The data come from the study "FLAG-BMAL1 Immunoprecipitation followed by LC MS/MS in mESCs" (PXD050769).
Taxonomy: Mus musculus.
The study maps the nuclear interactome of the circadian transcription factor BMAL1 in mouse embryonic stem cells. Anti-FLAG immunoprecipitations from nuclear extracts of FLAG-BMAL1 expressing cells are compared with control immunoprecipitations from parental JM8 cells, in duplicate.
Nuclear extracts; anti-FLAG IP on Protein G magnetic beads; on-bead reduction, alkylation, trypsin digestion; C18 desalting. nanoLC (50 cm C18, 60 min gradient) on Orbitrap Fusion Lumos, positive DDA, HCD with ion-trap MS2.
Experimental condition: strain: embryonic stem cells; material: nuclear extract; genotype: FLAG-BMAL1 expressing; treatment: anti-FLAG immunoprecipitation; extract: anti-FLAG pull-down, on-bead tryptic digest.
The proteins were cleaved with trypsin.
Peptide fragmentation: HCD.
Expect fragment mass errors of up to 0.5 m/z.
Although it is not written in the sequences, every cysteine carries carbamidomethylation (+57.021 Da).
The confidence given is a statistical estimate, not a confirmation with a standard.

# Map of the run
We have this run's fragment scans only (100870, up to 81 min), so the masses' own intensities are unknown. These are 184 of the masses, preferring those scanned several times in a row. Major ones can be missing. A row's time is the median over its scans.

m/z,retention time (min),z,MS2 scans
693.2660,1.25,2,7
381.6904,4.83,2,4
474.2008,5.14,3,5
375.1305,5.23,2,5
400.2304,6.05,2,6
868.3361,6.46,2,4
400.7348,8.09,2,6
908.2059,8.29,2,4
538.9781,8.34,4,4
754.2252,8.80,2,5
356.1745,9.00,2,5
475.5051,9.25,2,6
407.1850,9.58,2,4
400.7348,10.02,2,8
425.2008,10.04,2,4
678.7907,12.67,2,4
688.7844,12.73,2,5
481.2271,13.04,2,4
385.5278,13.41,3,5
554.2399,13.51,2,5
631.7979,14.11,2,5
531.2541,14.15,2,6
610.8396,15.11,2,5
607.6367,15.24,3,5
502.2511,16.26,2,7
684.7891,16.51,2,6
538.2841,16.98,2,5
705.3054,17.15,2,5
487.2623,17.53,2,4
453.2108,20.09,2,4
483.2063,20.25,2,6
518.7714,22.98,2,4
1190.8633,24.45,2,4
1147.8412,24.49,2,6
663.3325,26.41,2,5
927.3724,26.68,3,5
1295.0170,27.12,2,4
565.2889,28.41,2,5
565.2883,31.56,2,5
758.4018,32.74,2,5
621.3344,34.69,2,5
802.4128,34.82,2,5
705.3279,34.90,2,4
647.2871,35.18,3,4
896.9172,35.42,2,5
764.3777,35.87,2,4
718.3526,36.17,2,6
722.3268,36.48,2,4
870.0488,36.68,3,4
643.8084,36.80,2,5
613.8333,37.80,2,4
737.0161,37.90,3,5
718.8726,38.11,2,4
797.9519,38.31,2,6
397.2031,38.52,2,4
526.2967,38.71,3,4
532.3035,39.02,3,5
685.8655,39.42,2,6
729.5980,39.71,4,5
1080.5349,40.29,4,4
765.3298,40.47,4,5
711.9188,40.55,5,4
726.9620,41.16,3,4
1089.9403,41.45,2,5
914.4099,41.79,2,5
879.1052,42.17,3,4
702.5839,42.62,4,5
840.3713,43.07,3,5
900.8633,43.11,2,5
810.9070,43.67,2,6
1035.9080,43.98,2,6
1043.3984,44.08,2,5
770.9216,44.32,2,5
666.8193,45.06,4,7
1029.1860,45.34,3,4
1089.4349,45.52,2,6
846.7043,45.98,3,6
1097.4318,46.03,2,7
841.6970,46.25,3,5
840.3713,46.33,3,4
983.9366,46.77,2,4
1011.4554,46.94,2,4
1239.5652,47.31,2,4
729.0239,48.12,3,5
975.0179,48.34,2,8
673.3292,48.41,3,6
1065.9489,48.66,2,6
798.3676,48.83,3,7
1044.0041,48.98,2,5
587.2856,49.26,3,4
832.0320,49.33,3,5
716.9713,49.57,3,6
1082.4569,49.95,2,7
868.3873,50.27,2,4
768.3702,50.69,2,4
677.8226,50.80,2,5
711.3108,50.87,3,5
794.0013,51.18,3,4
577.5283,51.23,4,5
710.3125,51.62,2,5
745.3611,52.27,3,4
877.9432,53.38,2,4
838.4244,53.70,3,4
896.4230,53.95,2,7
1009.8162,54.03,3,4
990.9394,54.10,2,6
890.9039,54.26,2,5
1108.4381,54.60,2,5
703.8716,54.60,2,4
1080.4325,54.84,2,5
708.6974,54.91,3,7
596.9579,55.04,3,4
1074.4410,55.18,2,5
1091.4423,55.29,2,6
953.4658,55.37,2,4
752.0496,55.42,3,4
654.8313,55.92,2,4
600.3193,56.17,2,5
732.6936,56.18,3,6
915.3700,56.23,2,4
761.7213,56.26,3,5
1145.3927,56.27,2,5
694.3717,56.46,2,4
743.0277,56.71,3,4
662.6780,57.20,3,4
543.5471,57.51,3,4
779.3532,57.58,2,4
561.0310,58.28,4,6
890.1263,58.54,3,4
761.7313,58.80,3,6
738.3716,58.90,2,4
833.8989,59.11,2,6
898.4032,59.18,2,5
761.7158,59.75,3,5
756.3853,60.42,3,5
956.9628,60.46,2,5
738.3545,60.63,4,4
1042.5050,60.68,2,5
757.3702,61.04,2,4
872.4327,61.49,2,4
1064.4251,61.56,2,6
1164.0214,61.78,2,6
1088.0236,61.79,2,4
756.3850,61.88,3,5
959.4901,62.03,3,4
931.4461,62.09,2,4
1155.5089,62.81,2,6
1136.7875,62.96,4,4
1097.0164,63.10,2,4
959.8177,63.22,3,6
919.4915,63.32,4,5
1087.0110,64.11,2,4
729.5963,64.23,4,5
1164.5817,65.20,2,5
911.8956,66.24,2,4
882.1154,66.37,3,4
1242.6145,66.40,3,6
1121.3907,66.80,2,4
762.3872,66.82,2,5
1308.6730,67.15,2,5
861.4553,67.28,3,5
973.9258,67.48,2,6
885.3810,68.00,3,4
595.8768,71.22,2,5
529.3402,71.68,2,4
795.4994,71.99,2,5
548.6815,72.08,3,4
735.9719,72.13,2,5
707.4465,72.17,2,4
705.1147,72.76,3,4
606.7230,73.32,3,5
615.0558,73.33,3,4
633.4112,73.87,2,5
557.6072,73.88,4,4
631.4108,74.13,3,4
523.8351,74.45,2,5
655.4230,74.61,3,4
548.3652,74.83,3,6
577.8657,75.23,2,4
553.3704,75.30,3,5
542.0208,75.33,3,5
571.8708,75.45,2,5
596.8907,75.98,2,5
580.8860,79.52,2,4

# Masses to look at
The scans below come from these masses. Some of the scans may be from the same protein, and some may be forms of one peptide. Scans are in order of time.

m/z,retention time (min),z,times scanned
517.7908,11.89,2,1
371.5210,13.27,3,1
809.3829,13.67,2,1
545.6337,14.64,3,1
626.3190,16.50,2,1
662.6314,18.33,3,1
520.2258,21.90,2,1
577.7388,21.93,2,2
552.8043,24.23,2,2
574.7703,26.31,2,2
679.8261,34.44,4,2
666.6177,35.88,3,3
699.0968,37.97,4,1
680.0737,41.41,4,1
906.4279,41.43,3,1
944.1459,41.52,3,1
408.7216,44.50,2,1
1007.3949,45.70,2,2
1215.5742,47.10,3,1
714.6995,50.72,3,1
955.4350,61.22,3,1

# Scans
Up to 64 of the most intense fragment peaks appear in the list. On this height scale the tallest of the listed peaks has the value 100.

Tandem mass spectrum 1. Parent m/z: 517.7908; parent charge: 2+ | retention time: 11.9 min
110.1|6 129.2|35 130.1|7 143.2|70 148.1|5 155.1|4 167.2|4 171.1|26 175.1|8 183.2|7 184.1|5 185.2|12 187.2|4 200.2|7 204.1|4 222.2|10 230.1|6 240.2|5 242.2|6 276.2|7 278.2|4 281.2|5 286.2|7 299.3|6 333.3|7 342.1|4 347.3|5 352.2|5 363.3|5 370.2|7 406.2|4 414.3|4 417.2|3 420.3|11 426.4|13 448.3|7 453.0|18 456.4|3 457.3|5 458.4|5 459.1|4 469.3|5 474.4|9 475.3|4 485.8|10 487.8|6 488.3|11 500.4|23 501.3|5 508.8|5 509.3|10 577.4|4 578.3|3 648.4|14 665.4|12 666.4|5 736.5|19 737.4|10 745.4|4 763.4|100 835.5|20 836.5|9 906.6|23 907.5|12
Proposed sequence: KAVASFQQR - 99%
Source protein: ATP-dependent RNA helicase DDX54 (Ddx54, Q8K4L0)
Fragment matches:
- 175.1: y1
- 183.2: b2-NH3
- 200.2: b2
- 286.2: y2-NH3
- 299.3: b3
- 333.3: y5^2
- 352.2: b4-H2O
- 370.2: b4
- 414.3: y3-NH3
- 457.3: b5
- 508.8: parent-H2O^2
- 648.4: y5-NH3
- 665.4: y5
- 666.4: y5 isotope
- 736.5: y6
- 737.4: y6 isotope
- 835.5: y7
- 836.5: y7 isotope
- 906.6: y8
- 907.5: y8 isotope

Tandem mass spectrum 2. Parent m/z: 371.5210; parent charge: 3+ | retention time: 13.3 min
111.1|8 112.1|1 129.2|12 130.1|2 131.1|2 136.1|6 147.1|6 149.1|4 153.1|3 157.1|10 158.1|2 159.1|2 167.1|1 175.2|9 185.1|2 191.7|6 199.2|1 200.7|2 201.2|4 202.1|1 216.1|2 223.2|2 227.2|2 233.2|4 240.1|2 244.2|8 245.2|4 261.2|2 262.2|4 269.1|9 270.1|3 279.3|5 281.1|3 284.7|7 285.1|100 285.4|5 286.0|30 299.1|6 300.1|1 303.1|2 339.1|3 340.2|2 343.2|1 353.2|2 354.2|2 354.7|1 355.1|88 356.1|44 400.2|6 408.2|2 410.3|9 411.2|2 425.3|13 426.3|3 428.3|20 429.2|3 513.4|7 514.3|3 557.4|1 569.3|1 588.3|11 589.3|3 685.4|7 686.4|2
Proposed sequence: RSPSPYYSR - 99%
Source protein: Transformer-2 protein homolog beta (Tra2b, P62996) (or a close relative)
Fragment matches:
- 129.2: a1
- 136.1: immonium Y
- 157.1: y1-H2O
- 175.2: y1
- 244.2: b2
- 262.2: y2
- 410.3: b4-H2O
- 425.3: y3
- 428.3: b4
- 429.2: b4 isotope
- 588.3: y4
- 589.3: y4 isotope
- 685.4: y5
- 686.4: y5 isotope

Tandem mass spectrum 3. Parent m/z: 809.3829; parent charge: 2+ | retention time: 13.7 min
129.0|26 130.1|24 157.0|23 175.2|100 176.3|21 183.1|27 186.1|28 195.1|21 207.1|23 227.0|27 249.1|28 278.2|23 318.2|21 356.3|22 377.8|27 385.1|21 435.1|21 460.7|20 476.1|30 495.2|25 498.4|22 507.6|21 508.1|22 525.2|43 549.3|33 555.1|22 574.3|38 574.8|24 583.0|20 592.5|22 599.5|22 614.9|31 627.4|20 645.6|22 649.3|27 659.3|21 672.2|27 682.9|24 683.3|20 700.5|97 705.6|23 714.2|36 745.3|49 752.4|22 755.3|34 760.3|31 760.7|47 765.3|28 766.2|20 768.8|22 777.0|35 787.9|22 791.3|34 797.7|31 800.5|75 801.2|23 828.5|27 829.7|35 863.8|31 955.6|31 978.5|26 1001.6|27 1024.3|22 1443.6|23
Proposed sequence: EGGRGGISSGGEGVQDR - 90%
Source protein: A-kinase anchor protein 8 (Akap8, Q9DBR0)
Fragment matches:
- 175.2: y1
- 574.3: y5
- 627.4: b7
- 745.3: y16^2
- 760.3: y7
- 800.5: parent-H2O^2
- 1443.6: b16

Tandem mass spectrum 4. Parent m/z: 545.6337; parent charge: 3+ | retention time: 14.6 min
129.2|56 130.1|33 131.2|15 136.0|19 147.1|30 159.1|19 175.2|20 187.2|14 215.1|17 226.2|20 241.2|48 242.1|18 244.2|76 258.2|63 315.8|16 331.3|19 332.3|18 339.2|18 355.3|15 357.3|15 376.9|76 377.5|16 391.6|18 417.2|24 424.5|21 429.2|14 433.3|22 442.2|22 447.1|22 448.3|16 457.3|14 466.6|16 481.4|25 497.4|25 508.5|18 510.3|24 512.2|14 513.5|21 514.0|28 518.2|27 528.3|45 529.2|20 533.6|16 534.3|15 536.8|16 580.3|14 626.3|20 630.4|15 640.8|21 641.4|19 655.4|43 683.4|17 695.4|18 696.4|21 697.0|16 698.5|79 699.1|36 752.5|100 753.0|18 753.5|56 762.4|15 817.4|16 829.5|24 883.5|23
Proposed sequence: TRPPKDSTPGSGPLPK - 99%
Source protein: Splicing factor, arginine/serine-rich 19 (Scaf1, Q5U4C3)
Fragment matches:
- 129.2: y1-H2O
- 147.1: y1
- 226.2: y2-H2O
- 244.2: y2
- 258.2: b2
- 355.3: b3
- 357.3: y3
- 376.9: y8^2
- 433.3: b8-H2O^2
- 442.2: b8^2
- 510.3: b10-H2O^2
- 528.3: y11^2
- 580.3: b5
- 640.8: y13^2
- 655.4: y7
- 695.4: b6
- 696.4: b14^2
- 752.5: y8
- 883.5: b8

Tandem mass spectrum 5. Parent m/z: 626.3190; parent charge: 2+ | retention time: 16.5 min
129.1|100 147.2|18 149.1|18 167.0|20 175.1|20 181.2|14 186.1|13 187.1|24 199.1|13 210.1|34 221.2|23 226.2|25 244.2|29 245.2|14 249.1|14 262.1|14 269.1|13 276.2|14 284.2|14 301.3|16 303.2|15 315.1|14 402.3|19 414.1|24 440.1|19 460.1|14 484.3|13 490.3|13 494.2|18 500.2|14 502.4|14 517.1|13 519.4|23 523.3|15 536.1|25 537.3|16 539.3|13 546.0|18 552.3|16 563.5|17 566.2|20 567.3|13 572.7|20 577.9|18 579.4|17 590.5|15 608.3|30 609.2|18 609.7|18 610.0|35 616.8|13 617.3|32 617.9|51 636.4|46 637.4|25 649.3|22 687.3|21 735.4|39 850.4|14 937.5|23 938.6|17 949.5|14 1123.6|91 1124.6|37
Proposed sequence: KGESDVAYVQR - 99%
Source protein: Coiled-coil domain-containing protein 137 (Ccdc137, Q8R0K4)
Fragment matches:
- 175.1: y1
- 186.1: b2
- 303.2: y2
- 315.1: b3
- 402.3: y3 or b4
- 500.2: b5-NH3
- 517.1: b5
- 617.3: parent-H2O^2
- 636.4: y5
- 637.4: y5 isotope
- 687.3: b7
- 735.4: y6
- 850.4: b8 or y7
- 937.5: y8
- 938.6: y8 isotope
- 949.5: b9
- 1123.6: y10
- 1124.6: y10 isotope

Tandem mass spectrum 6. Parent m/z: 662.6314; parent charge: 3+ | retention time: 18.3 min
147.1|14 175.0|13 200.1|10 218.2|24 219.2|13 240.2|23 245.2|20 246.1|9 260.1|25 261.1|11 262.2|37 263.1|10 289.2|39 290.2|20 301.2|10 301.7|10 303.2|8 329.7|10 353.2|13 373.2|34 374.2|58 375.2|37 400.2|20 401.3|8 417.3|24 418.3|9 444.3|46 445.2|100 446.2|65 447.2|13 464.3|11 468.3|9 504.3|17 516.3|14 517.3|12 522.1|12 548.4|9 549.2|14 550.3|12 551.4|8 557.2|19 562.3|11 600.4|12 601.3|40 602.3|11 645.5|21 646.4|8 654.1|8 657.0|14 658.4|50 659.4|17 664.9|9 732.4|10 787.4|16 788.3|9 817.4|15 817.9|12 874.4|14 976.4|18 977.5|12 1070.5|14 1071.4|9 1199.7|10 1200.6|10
Proposed sequence: [-17.0265]-QKIDDRDSEEEGPSNQR - 99%
Source protein: ATP-dependent RNA helicase DDX54 (Ddx54, Q8K4L0)
Fragment matches:
- 175.0: y1
- 240.2: b2
- 301.2: y5^2
- 303.2: y2
- 329.7: y6^2
- 353.2: b3
- 400.2: y3-NH3
- 417.3: y3
- 418.3: y3 isotope
- 468.3: b4
- 504.3: y4
- 600.4: b10^2
- 601.3: y5
- 602.3: y5 isotope
- 657.0: parent-H2O^3
- 658.4: y6
- 659.4: y6 isotope
- 664.9: b11^2
- 787.4: y7
- 788.3: y7 isotope
- 817.4: y14^2
- 1070.5: b9
- 1071.4: b9 isotope
- 1199.7: b10

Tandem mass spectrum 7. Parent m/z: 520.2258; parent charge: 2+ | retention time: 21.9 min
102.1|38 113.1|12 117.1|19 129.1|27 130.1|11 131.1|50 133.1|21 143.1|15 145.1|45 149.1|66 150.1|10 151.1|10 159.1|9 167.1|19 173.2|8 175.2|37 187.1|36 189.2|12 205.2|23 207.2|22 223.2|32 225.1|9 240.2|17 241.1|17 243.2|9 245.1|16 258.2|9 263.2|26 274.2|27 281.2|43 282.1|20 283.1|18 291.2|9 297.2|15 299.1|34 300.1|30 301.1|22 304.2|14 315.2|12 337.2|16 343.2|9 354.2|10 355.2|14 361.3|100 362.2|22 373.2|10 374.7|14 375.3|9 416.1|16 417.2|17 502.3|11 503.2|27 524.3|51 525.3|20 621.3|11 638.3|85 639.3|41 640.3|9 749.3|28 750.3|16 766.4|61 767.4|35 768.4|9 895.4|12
Proposed sequence: SGEQNYGER - 99%
Source protein: Transformer-2 protein homolog beta (Tra2b, P62996)
Fragment matches:
- 117.1: a2
- 145.1: b2
- 175.2: y1
- 274.2: b3
- 304.2: y2
- 343.2: y3-H2O
- 361.3: y3
- 362.2: y3 isotope
- 524.3: y4
- 525.3: y4 isotope
- 621.3: y5-NH3
- 638.3: y5
- 639.3: y5 isotope
- 749.3: y6-NH3
- 750.3: y6-NH3 isotope
- 766.4: y6
- 767.4: y6 isotope
- 895.4: y7

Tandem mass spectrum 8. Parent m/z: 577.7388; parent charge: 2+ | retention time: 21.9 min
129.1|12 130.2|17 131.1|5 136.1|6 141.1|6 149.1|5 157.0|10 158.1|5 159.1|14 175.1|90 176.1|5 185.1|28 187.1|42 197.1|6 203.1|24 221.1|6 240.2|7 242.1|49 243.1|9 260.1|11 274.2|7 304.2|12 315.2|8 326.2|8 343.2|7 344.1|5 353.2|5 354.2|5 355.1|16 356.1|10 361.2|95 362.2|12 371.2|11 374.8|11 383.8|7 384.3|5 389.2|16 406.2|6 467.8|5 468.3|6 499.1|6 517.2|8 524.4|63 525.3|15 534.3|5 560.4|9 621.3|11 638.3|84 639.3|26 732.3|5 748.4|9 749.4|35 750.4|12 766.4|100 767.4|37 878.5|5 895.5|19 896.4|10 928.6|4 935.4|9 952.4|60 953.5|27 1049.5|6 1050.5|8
Relative to scan 7, the neutral mass is about 115.03 Da heavier. The peaks in common include scan 7's y2, y3, y4, y5, y6 and y7. Shifted by that mass: scan 7's b2 to 260.1 (b3 here), b3 to 389.2 (b4 here).
Proposed sequence: DSGEQNYGER - 99%
Source protein: Transformer-2 protein homolog beta (Tra2b, P62996)
Fragment matches:
- 136.1: immonium Y
- 175.1: y1 or a2
- 185.1: b2-H2O
- 203.1: b2
- 242.1: b3-H2O
- 260.1: b3
- 304.2: y2
- 343.2: y3-H2O
- 361.2: y3
- 362.2: y3 isotope
- 371.2: b4-H2O
- 374.8: y6-H2O^2
- 383.8: y6^2
- 389.2: b4
- 467.8: y8-H2O^2
- 499.1: b5-H2O
- 517.2: b5
- 524.4: y4
- 525.3: y4 isotope
- 621.3: y5-NH3
- 638.3: y5
- 639.3: y5 isotope
- 748.4: y6-H2O
- 749.4: y6-NH3
- 750.4: y6-NH3 isotope
- 766.4: y6
- 767.4: y6 isotope
- 878.5: y7-NH3
- 895.5: y7
- 896.4: y7 isotope
- 935.4: y8-NH3
- 952.4: y8
- 953.5: y8 isotope

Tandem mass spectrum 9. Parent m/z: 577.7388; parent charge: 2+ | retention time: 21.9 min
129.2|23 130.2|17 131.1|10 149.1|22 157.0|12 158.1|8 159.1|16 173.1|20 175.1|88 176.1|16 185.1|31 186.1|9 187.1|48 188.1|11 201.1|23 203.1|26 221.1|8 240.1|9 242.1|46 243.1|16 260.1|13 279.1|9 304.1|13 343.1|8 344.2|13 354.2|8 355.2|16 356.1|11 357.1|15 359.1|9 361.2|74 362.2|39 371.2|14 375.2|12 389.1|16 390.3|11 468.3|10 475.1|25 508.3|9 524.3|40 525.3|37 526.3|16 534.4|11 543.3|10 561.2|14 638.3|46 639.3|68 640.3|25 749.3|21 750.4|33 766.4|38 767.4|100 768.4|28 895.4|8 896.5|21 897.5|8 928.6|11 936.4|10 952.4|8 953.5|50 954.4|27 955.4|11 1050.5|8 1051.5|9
The same precursor as scan 8 and at about the same time. Recurring here: that scan's b4, y2, y3, y4, y5, y6, y7 and y8.
Proposed sequence: DSGEQNYGER - 99%
Source protein: Transformer-2 protein homolog beta (Tra2b, P62996)
Fragment matches:
- 157.0: y1-H2O
- 175.1: y1 or a2
- 185.1: b2-H2O
- 203.1: b2
- 242.1: b3-H2O
- 260.1: b3
- 304.1: y2
- 344.2: y3-NH3
- 361.2: y3
- 371.2: b4-H2O
- 389.1: b4
- 524.3: y4
- 638.3: y5
- 749.3: y6-NH3
- 766.4: y6
- 895.4: y7
- 952.4: y8

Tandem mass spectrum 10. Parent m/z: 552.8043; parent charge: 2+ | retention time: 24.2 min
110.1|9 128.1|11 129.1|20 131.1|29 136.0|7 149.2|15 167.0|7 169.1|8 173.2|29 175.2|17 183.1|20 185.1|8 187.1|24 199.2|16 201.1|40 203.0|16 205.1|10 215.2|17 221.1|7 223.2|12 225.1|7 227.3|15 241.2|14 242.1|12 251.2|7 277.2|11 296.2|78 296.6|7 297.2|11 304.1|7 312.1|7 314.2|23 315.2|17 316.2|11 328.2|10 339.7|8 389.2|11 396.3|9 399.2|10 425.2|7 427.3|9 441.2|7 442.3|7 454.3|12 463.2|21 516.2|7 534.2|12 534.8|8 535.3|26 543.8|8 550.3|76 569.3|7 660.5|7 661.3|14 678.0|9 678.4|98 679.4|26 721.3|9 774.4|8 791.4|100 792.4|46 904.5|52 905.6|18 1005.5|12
Proposed sequence: VTILQSSNSR - 99%
Source protein: CDKN1A interacting zinc finger protein 1 (Ciz1, Q8VEH2)
Fragment matches:
- 173.2: a2
- 175.2: y1
- 183.1: b2-H2O
- 201.1: b2
- 296.2: b3-H2O
- 314.2: b3
- 339.7: y6^2
- 396.3: y7^2
- 427.3: b4
- 463.2: y4
- 543.8: parent-H2O^2
- 550.3: y5
- 660.5: y6-H2O
- 661.3: y6-NH3
- 678.4: y6
- 679.4: y6 isotope
- 774.4: y7-NH3
- 791.4: y7
- 792.4: y7 isotope
- 904.5: y8
- 905.6: y8 isotope
- 1005.5: y9

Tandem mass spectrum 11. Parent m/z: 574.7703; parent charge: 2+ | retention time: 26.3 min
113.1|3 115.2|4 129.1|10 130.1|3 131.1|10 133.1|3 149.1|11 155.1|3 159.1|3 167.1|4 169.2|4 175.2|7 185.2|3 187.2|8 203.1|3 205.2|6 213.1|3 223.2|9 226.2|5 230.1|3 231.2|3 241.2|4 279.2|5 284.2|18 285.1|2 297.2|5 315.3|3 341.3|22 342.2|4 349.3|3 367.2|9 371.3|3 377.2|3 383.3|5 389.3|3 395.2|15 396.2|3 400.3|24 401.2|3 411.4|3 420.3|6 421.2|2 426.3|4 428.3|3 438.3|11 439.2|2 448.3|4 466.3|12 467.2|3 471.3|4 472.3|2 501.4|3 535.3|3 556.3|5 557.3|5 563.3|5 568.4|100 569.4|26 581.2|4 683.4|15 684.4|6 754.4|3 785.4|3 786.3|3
Proposed sequence: [-17.0265]-QEGPADPAPQR - 99%
Source protein: ATP-dependent RNA helicase DDX54 (Ddx54, Q8K4L0)
Fragment matches:
- 175.2: y1
- 213.1: a2
- 223.2: b2-H2O
- 241.2: b2
- 367.2: a4
- 377.2: b4-H2O
- 383.3: y3-NH3
- 395.2: b4
- 396.2: b4 isotope
- 400.3: y3
- 401.2: y3 isotope
- 438.3: a5
- 448.3: b5-H2O
- 466.3: b5
- 467.2: b5 isotope
- 471.3: y4
- 563.3: b6-H2O
- 568.4: y5
- 569.4: y5 isotope
- 581.2: b6
- 683.4: y6
- 684.4: y6 isotope
- 754.4: y7

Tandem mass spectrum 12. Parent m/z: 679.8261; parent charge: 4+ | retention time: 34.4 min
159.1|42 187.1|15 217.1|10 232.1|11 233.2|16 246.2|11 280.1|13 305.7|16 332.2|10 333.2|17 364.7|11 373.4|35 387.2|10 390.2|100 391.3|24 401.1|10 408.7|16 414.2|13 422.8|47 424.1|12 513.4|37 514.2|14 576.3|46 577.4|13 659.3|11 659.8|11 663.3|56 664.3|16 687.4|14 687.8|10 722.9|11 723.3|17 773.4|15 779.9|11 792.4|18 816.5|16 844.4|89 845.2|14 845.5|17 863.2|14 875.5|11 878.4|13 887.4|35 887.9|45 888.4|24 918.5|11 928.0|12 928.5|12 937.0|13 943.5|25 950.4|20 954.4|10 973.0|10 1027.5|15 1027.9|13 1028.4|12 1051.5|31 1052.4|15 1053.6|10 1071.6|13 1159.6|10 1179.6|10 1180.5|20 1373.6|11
Proposed sequence: NNRQPYAVSELAGHQTSAESWGTGR - 99%
Source protein: Large ribosomal subunit protein uL4 (Rpl4, Q9D8E6)
Fragment matches:
- 159.1: immonium W
- 232.1: y2
- 305.7: b5^2
- 332.2: y6^2
- 333.2: y3
- 387.2: b6^2
- 390.2: y4
- 391.3: y4 isotope
- 422.8: b7^2
- 513.4: b4 or b14^3
- 576.3: y5
- 577.4: y5 isotope
- 659.3: y12^2
- 663.3: y6
- 664.3: y6 isotope
- 687.4: y13^2
- 722.9: y14^2
- 773.4: b6
- 779.9: y15^2
- 792.4: y7
- 844.4: b7
- 887.9: y17^2
- 918.5: b17-H2O^2
- 937.0: y18^2
- 943.5: b8
- 950.4: y9
- 1027.5: b19^2
- 1051.5: y10
- 1052.4: y10 isotope
- 1159.6: b10
- 1179.6: y11
- 1373.6: y13

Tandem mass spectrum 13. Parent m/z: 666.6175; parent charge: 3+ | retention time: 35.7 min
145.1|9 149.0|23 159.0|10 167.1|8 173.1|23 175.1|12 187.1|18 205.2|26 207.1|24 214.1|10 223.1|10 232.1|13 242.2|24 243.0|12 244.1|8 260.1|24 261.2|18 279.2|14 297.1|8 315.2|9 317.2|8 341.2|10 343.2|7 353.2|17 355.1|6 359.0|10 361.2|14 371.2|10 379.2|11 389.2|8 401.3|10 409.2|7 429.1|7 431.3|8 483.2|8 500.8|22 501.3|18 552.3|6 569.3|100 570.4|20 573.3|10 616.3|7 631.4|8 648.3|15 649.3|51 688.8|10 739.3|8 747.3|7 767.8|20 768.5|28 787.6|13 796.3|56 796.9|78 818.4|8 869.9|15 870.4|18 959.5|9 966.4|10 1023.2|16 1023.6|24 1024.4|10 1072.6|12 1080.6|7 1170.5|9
Proposed sequence: N[+0.9840]GSFGGTFNDCRDPAPER - 95%
Source protein: A-kinase anchor protein 8 (Akap8, Q9DBR0)
Fragment matches:
- 145.1: a2
- 173.1: b2
- 175.1: y1
- 232.1: a3
- 242.2: b3-H2O
- 260.1: b3
- 379.2: a4
- 389.2: b4-H2O
- 401.3: y3
- 500.8: y8^2
- 552.3: y5-NH3
- 569.3: y5
- 570.4: y5 isotope
- 688.8: y11^2
- 739.3: y12^2
- 767.8: y13^2
- 796.3: y14^2
- 869.9: y15^2

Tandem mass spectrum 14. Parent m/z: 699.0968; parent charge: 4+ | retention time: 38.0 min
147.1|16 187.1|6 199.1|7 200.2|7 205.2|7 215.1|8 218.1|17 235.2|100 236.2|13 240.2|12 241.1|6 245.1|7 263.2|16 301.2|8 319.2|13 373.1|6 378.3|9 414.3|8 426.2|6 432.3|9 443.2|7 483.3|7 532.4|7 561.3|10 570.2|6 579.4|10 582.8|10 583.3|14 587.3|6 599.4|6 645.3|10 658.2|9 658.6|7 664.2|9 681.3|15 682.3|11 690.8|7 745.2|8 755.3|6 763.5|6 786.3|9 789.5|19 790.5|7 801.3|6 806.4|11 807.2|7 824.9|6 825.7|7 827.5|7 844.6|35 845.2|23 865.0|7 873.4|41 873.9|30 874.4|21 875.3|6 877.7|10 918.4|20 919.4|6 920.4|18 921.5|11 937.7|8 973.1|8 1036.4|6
Proposed sequence: YVDEKDVAKPSEEEQKELDEITAK - 99%
Source protein: Pre-mRNA-processing factor 17 (Cdc40, Q9DC48)
Fragment matches:
- 147.1: y1
- 218.1: y2
- 235.2: a2
- 245.1: b2-H2O
- 263.2: b2
- 301.2: y3-H2O
- 319.2: y3
- 378.3: b3
- 414.3: y4-H2O
- 432.3: y4
- 561.3: y5
- 582.8: y15^3
- 681.3: b12^2
- 789.5: y7
- 790.5: y7 isotope
- 806.4: y21^3
- 824.9: y14^2
- 844.6: y22^3
- 873.4: y15^2
- 918.4: y8
- 919.4: y8 isotope
- 920.4: b8
- 921.5: b8 isotope
- 937.7: y16^2
- 973.1: y17^2

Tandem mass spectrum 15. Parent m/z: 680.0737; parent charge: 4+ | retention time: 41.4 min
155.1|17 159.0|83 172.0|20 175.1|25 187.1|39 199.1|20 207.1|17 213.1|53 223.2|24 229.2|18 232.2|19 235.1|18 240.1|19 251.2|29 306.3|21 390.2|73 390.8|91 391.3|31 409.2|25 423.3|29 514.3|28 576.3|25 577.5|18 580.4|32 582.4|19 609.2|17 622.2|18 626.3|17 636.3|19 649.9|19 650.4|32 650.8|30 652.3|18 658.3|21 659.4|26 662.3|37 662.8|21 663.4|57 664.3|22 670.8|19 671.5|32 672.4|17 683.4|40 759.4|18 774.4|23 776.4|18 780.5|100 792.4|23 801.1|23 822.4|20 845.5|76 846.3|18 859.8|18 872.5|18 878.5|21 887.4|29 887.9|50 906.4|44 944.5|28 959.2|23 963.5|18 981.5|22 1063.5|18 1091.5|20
Compared with scan 12, the neutral mass is about 0.99 Da heavier. Recurring here: scan 12's b7^2, y2, y4, y5, y6, y7 and y17^2.
Proposed sequence: N[+0.9840]NRQPYAVSELAGHQTSAESWGTGR - 60% or NN[+0.9840]RQPYAVSELAGHQTSAESWGTGR - 25% or NNRQ[+0.9840]PYAVSELAGHQTSAESWGTGR - 10%
Source protein: Large ribosomal subunit protein uL4 (Rpl4, Q9D8E6)
Fragment matches under the best match:
- 159.0: immonium W
- 175.1: y1
- 213.1: b2-NH3
- 232.2: y2
- 306.3: b5^2
- 390.2: y4
- 423.3: b7^2
- 514.3: b4
- 576.3: y5
- 663.4: y6
- 664.3: y6 isotope
- 774.4: b6
- 792.4: y7
- 845.5: b7
- 846.3: b7 isotope
- 887.4: y17^2
- 944.5: b8
- 963.5: b18^2 or y19-H2O^2

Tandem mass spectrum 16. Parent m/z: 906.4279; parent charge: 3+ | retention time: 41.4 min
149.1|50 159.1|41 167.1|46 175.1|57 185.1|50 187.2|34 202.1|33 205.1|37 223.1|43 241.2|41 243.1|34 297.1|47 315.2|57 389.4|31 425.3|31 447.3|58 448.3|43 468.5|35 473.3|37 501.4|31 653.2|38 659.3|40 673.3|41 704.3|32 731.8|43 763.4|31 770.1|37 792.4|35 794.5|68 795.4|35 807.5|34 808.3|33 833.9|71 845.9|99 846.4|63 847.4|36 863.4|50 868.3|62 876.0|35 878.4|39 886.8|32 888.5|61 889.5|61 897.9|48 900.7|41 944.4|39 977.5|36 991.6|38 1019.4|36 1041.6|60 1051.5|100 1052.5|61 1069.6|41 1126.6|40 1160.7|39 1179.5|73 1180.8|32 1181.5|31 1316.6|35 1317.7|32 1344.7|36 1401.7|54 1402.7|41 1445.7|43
Proposed sequence: NN[+0.9840]RQPYAVSELAGHQTSAESWGTGR - 40% or N[+0.9840]NRQPYAVSELAGHQTSAESWGTGR - 30% or NNRQ[+0.9840]PYAVSELAGHQTSAESWGTGR - 10%
Source protein: Large ribosomal subunit protein uL4 (Rpl4, Q9D8E6), if the peptide is right
Fragment matches under the best match:
- 159.1: immonium W
- 175.1: y1
- 202.1: a2
- 673.3: b12^2
- 770.1: b14^2
- 792.4: y7
- 833.9: b15^2
- 863.4: y8
- 900.7: parent-H2O^3
- 944.4: b8
- 1051.5: y10
- 1052.5: y10 isotope
- 1179.5: y11
- 1316.6: y12
- 1317.7: y12 isotope
- 1344.7: b12
- 1401.7: b13
- 1402.7: b13 isotope

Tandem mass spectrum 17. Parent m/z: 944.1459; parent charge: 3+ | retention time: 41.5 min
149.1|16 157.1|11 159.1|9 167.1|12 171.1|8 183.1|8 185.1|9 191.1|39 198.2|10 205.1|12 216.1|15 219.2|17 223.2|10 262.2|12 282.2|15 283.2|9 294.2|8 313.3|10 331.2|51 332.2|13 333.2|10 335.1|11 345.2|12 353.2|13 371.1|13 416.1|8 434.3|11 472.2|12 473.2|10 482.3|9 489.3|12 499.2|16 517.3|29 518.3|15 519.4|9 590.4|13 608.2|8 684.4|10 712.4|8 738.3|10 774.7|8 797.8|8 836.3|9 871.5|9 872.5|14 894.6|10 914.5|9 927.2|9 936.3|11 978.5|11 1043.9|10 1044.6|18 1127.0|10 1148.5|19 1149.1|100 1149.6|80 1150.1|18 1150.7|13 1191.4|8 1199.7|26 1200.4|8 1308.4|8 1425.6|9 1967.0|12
Proposed sequence: AFNTTPLTSGPRPGDSTSATPAIASTPSK - 90%
Source protein: CDKN1A interacting zinc finger protein 1 (Ciz1, Q8VEH2)
Fragment matches:
- 191.1: a2
- 216.1: y2-H2O
- 219.2: b2
- 313.3: y3-H2O
- 331.2: y3
- 416.1: b4-H2O
- 434.3: b4
- 517.3: b5-H2O
- 590.4: y6
- 774.7: y8
- 871.5: y9
- 872.5: y18^2
- 894.6: b18^2
- 1043.9: y22^2
- 1148.5: y24^2
- 1200.4: b25^2
- 1967.0: y21-H2O

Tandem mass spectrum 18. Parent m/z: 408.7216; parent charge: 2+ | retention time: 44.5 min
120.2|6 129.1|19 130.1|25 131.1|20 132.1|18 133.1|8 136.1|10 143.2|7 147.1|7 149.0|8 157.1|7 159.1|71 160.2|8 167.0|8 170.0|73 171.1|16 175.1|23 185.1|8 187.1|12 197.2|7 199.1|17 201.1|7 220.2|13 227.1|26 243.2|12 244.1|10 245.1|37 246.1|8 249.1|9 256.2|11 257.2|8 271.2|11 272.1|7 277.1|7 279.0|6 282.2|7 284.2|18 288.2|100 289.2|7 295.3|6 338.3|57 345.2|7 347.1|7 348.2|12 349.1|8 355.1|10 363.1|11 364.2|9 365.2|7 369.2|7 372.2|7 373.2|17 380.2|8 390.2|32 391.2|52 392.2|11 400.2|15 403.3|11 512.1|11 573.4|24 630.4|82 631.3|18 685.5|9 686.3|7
Proposed sequence: WGGLDLR - 85%
Source protein: Splicing factor, arginine/serine-rich 19 (Scaf1, Q5U4C3)
Fragment matches:
- 157.1: y1-H2O
- 175.1: y1
- 271.2: y2-NH3
- 288.2: y2
- 403.3: y3
- 573.4: y5
- 630.4: y6
- 631.3: y6 isotope

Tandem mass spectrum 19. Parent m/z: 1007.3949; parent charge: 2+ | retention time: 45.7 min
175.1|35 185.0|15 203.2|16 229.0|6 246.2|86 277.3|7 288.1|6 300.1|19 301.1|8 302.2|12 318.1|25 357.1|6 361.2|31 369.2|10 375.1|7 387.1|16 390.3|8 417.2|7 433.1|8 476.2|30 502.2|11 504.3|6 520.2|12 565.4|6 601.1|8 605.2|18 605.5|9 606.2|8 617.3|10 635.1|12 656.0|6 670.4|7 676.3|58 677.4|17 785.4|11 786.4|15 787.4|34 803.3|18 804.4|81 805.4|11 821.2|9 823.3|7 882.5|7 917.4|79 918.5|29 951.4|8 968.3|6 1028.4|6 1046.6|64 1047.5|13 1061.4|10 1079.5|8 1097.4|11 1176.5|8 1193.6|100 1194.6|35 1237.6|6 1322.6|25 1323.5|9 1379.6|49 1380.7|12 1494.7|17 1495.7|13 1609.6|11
Proposed sequence: DSDSDDGEFEIQAEDDAR - 99%
Source protein: ATP-dependent RNA helicase DDX54 (Ddx54, Q8K4L0)
Fragment matches:
- 175.1: y1 or a2
- 185.0: b2-H2O
- 203.2: b2
- 246.2: y2
- 300.1: b3-H2O
- 318.1: b3
- 361.2: y3
- 387.1: b4-H2O
- 476.2: y4
- 502.2: b5-H2O
- 520.2: b5
- 605.2: y5
- 617.3: b6-H2O
- 635.1: b6
- 676.3: y6
- 677.4: y6 isotope
- 786.4: y7-H2O
- 787.4: y7-NH3
- 803.3: b8-H2O
- 804.4: y7
- 821.2: b8
- 917.4: y8
- 918.5: y8 isotope
- 968.3: b9
- 1028.4: y9-H2O
- 1046.6: y9
- 1047.5: y9 isotope
- 1079.5: b10-H2O
- 1097.4: b10
- 1176.5: y10-NH3
- 1193.6: y10
- 1194.6: y10 isotope
- 1322.6: y11
- 1323.5: y11 isotope
- 1379.6: y12
- 1380.7: y12 isotope
- 1494.7: y13
- 1495.7: y13 isotope
- 1609.6: y14

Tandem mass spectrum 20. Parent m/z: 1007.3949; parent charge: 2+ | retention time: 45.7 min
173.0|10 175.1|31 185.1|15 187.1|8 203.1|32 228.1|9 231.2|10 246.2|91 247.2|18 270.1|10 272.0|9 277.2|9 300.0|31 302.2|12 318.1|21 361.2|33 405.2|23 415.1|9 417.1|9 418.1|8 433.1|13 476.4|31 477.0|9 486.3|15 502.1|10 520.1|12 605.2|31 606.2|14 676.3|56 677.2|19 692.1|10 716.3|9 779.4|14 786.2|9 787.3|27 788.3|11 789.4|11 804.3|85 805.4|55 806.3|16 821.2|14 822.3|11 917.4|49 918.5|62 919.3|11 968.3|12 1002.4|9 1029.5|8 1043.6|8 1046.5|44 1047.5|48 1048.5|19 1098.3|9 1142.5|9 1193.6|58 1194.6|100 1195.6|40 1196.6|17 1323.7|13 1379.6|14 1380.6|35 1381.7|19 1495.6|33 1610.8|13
The same precursor as scan 19 and at about the same time. Recurring here: scan 19's y4, y5, y6, y7, y8, y9, y10 and y12.
Proposed sequence: DSDSDDGEFEIQAEDDAR - 99%
Source protein: ATP-dependent RNA helicase DDX54 (Ddx54, Q8K4L0)
Fragment matches:
- 175.1: y1
- 185.1: b2-H2O
- 203.1: b2
- 228.1: y2-H2O
- 246.2: y2
- 300.0: b3-H2O
- 318.1: b3
- 361.2: y3
- 405.2: b4
- 476.4: y4
- 502.1: b5-H2O
- 520.1: b5
- 605.2: y5
- 606.2: y5 isotope
- 676.3: y6
- 677.2: y6 isotope
- 692.1: b7
- 787.3: y7-NH3
- 788.3: y7-NH3 isotope
- 804.3: y7
- 805.4: y7 isotope
- 821.2: b8
- 917.4: y8
- 968.3: b9
- 1029.5: y9-NH3
- 1046.5: y9
- 1193.6: y10
- 1379.6: y12

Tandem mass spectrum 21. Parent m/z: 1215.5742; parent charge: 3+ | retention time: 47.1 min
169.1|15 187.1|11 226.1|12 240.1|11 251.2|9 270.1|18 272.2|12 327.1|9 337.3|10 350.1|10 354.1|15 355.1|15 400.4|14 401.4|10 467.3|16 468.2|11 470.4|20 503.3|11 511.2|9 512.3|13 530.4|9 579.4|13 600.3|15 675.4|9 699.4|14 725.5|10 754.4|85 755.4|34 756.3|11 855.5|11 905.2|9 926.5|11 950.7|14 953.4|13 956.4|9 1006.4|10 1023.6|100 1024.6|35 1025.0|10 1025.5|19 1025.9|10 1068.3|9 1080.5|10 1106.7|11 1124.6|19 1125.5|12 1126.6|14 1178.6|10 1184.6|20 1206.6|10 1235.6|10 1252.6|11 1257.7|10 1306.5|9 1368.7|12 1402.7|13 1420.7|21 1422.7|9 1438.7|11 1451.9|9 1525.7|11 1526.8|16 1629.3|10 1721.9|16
Proposed sequence: SYVCGEEQPQQISVASGTPVSADQTPATPQEQPR isolated at M+2 - 90%
Source protein: Nuclear receptor subfamily 0 group B member 1 (Nr0b1, Q61066)
Fragment matches:
- 251.2: b2
- 272.2: y2
- 350.1: b3
- 400.4: y3
- 512.3: y9^2 or y4-NH3
- 754.4: y6
- 755.4: y6 isotope
- 855.5: y7
- 926.5: y8
- 953.4: b8
- 1023.6: y9
- 1024.6: y9 isotope
- 1124.6: y10
- 1125.5: y10 isotope
- 1178.6: b10
- 1235.6: y11-NH3
- 1252.6: y11
- 1306.5: b11
- 1402.7: b12-NH3
- 1420.7: y13-H2O
- 1438.7: y13
- 1525.7: y14
- 1721.9: y16

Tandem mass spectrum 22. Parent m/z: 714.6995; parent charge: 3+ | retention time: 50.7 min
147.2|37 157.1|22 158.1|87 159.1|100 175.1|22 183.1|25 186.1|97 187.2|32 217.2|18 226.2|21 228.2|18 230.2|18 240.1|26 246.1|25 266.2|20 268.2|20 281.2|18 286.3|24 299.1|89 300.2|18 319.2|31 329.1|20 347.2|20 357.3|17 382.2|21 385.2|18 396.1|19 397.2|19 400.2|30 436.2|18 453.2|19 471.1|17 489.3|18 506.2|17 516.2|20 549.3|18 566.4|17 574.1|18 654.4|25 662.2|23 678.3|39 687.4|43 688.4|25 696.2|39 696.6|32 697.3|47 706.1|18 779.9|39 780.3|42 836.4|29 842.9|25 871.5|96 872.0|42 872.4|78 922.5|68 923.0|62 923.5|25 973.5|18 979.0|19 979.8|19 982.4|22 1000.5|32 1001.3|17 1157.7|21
Proposed sequence: NALTALFTSSHQPSPQDTVK - 99%
Source protein: CDKN1A interacting zinc finger protein 1 (Ciz1, Q8VEH2)
Fragment matches:
- 147.2: y1
- 158.1: a2
- 186.1: b2
- 228.2: y2-H2O
- 246.1: y2
- 281.2: b3-H2O
- 299.1: b3
- 347.2: y3
- 382.2: b4-H2O
- 400.2: b4
- 453.2: b5-H2O
- 566.4: b6-H2O
- 687.4: y6
- 688.4: y6 isotope
- 780.3: y14^2
- 836.4: y15^2
- 871.5: y8
- 872.0: y16^2
- 922.5: y17^2
- 979.0: y18^2

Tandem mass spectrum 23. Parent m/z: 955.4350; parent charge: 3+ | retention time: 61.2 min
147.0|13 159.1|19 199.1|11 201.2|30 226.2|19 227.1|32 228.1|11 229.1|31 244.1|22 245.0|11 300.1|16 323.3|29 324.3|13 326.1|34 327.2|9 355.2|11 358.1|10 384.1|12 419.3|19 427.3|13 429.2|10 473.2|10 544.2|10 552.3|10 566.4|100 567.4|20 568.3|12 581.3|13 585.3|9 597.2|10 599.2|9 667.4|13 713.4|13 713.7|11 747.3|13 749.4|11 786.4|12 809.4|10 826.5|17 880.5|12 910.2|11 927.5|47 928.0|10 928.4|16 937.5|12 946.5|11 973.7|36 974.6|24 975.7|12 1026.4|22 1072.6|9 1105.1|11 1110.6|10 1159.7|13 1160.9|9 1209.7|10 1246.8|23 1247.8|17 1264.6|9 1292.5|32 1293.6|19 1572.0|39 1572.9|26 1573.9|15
Proposed sequence: VEAEDLGVYYCFQ[-17.0265]GSHVPYTFGGGTK - 30%
Source protein: a variant or close relative of IgE L chain kappa (A0A0D5ZY64), if the peptide is right
Fragment matches:
- 147.0: y1
- 201.2: a2
- 229.1: b2
- 300.1: b3
- 419.3: y5
- 429.2: b4
- 544.2: b5
- 566.4: y6
- 567.4: y6 isotope
- 667.4: y7
- 927.5: y9
- 1026.4: y18^2 or y10
- 1209.7: y22-H2O^2

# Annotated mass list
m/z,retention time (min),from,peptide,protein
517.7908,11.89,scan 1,KAVASFQQR,Ddx54
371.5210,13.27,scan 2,RSPSPYYSR,Tra2b (or a close relative)
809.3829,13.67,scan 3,EGGRGGISSGGEGVQDR,Akap8
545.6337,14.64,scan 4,TRPPKDSTPGSGPLPK,Scaf1
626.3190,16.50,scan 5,KGESDVAYVQR,Ccdc137
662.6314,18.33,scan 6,[-17.0265]-QKIDDRDSEEEGPSNQR,Ddx54
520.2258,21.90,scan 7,SGEQNYGER,Tra2b
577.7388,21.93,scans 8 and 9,DSGEQNYGER,Tra2b
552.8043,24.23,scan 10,VTILQSSNSR,Ciz1
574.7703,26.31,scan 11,[-17.0265]-QEGPADPAPQR,Ddx54
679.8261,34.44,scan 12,NNRQPYAVSELAGHQTSAESWGTGR,Rpl4
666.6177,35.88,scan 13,N[+0.9840]GSFGGTFNDCRDPAPER,Akap8
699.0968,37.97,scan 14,YVDEKDVAKPSEEEQKELDEITAK,Cdc40
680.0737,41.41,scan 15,N[+0.9840]NRQPYAVSELAGHQTSAESWGTGR (site uncertain),Rpl4
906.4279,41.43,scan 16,NN[+0.9840]RQPYAVSELAGHQTSAESWGTGR (only a guess),"Rpl4, if the peptide is right"
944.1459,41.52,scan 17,AFNTTPLTSGPRPGDSTSATPAIASTPSK,Ciz1
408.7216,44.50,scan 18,WGGLDLR,Scaf1
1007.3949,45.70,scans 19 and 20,DSDSDDGEFEIQAEDDAR,Ddx54
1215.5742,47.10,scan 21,SYVCGEEQPQQISVASGTPVSADQTPATPQEQPR isolated at M+2,Nr0b1
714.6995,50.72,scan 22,NALTALFTSSHQPSPQDTVK,Ciz1
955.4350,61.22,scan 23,VEAEDLGVYYCFQ[-17.0265]GSHVPYTFGGGTK (only a guess),"a variant or close relative of IgE L chain kappa (A0A0D5ZY64), if the peptide is right"

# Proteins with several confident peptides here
- Scans 1, 6, 11, 19 and 20: 4 peptides of ATP-dependent RNA helicase DDX54 (Ddx54, Q8K4L0). These scans cover residues 37-54, 600-608, 613-623 and 767-783 of its 874 residues.
- Scans 2, 7, 8 and 9: 3 peptides of Transformer-2 protein homolog beta (Tra2b, P62996). These scans cover residues 3-12 and 263-271 of its 288 residues. 1 of the peptides could also come from a close relative.
- Scans 3 and 13: 2 peptides of A-kinase anchor protein 8 (Akap8, Q9DBR0). These scans cover residues 106-122 and 163-180 of its 687 residues.
- Scans 4 and 18: 2 peptides of Splicing factor, arginine/serine-rich 19 (Scaf1, Q5U4C3). These scans cover residues 470-476 and 744-759 of its 1256 residues.
- Scans 10, 17 and 22: 3 peptides of CDKN1A interacting zinc finger protein 1 (Ciz1, Q8VEH2). These scans cover residues 494-532 and 802-821 of its 845 residues.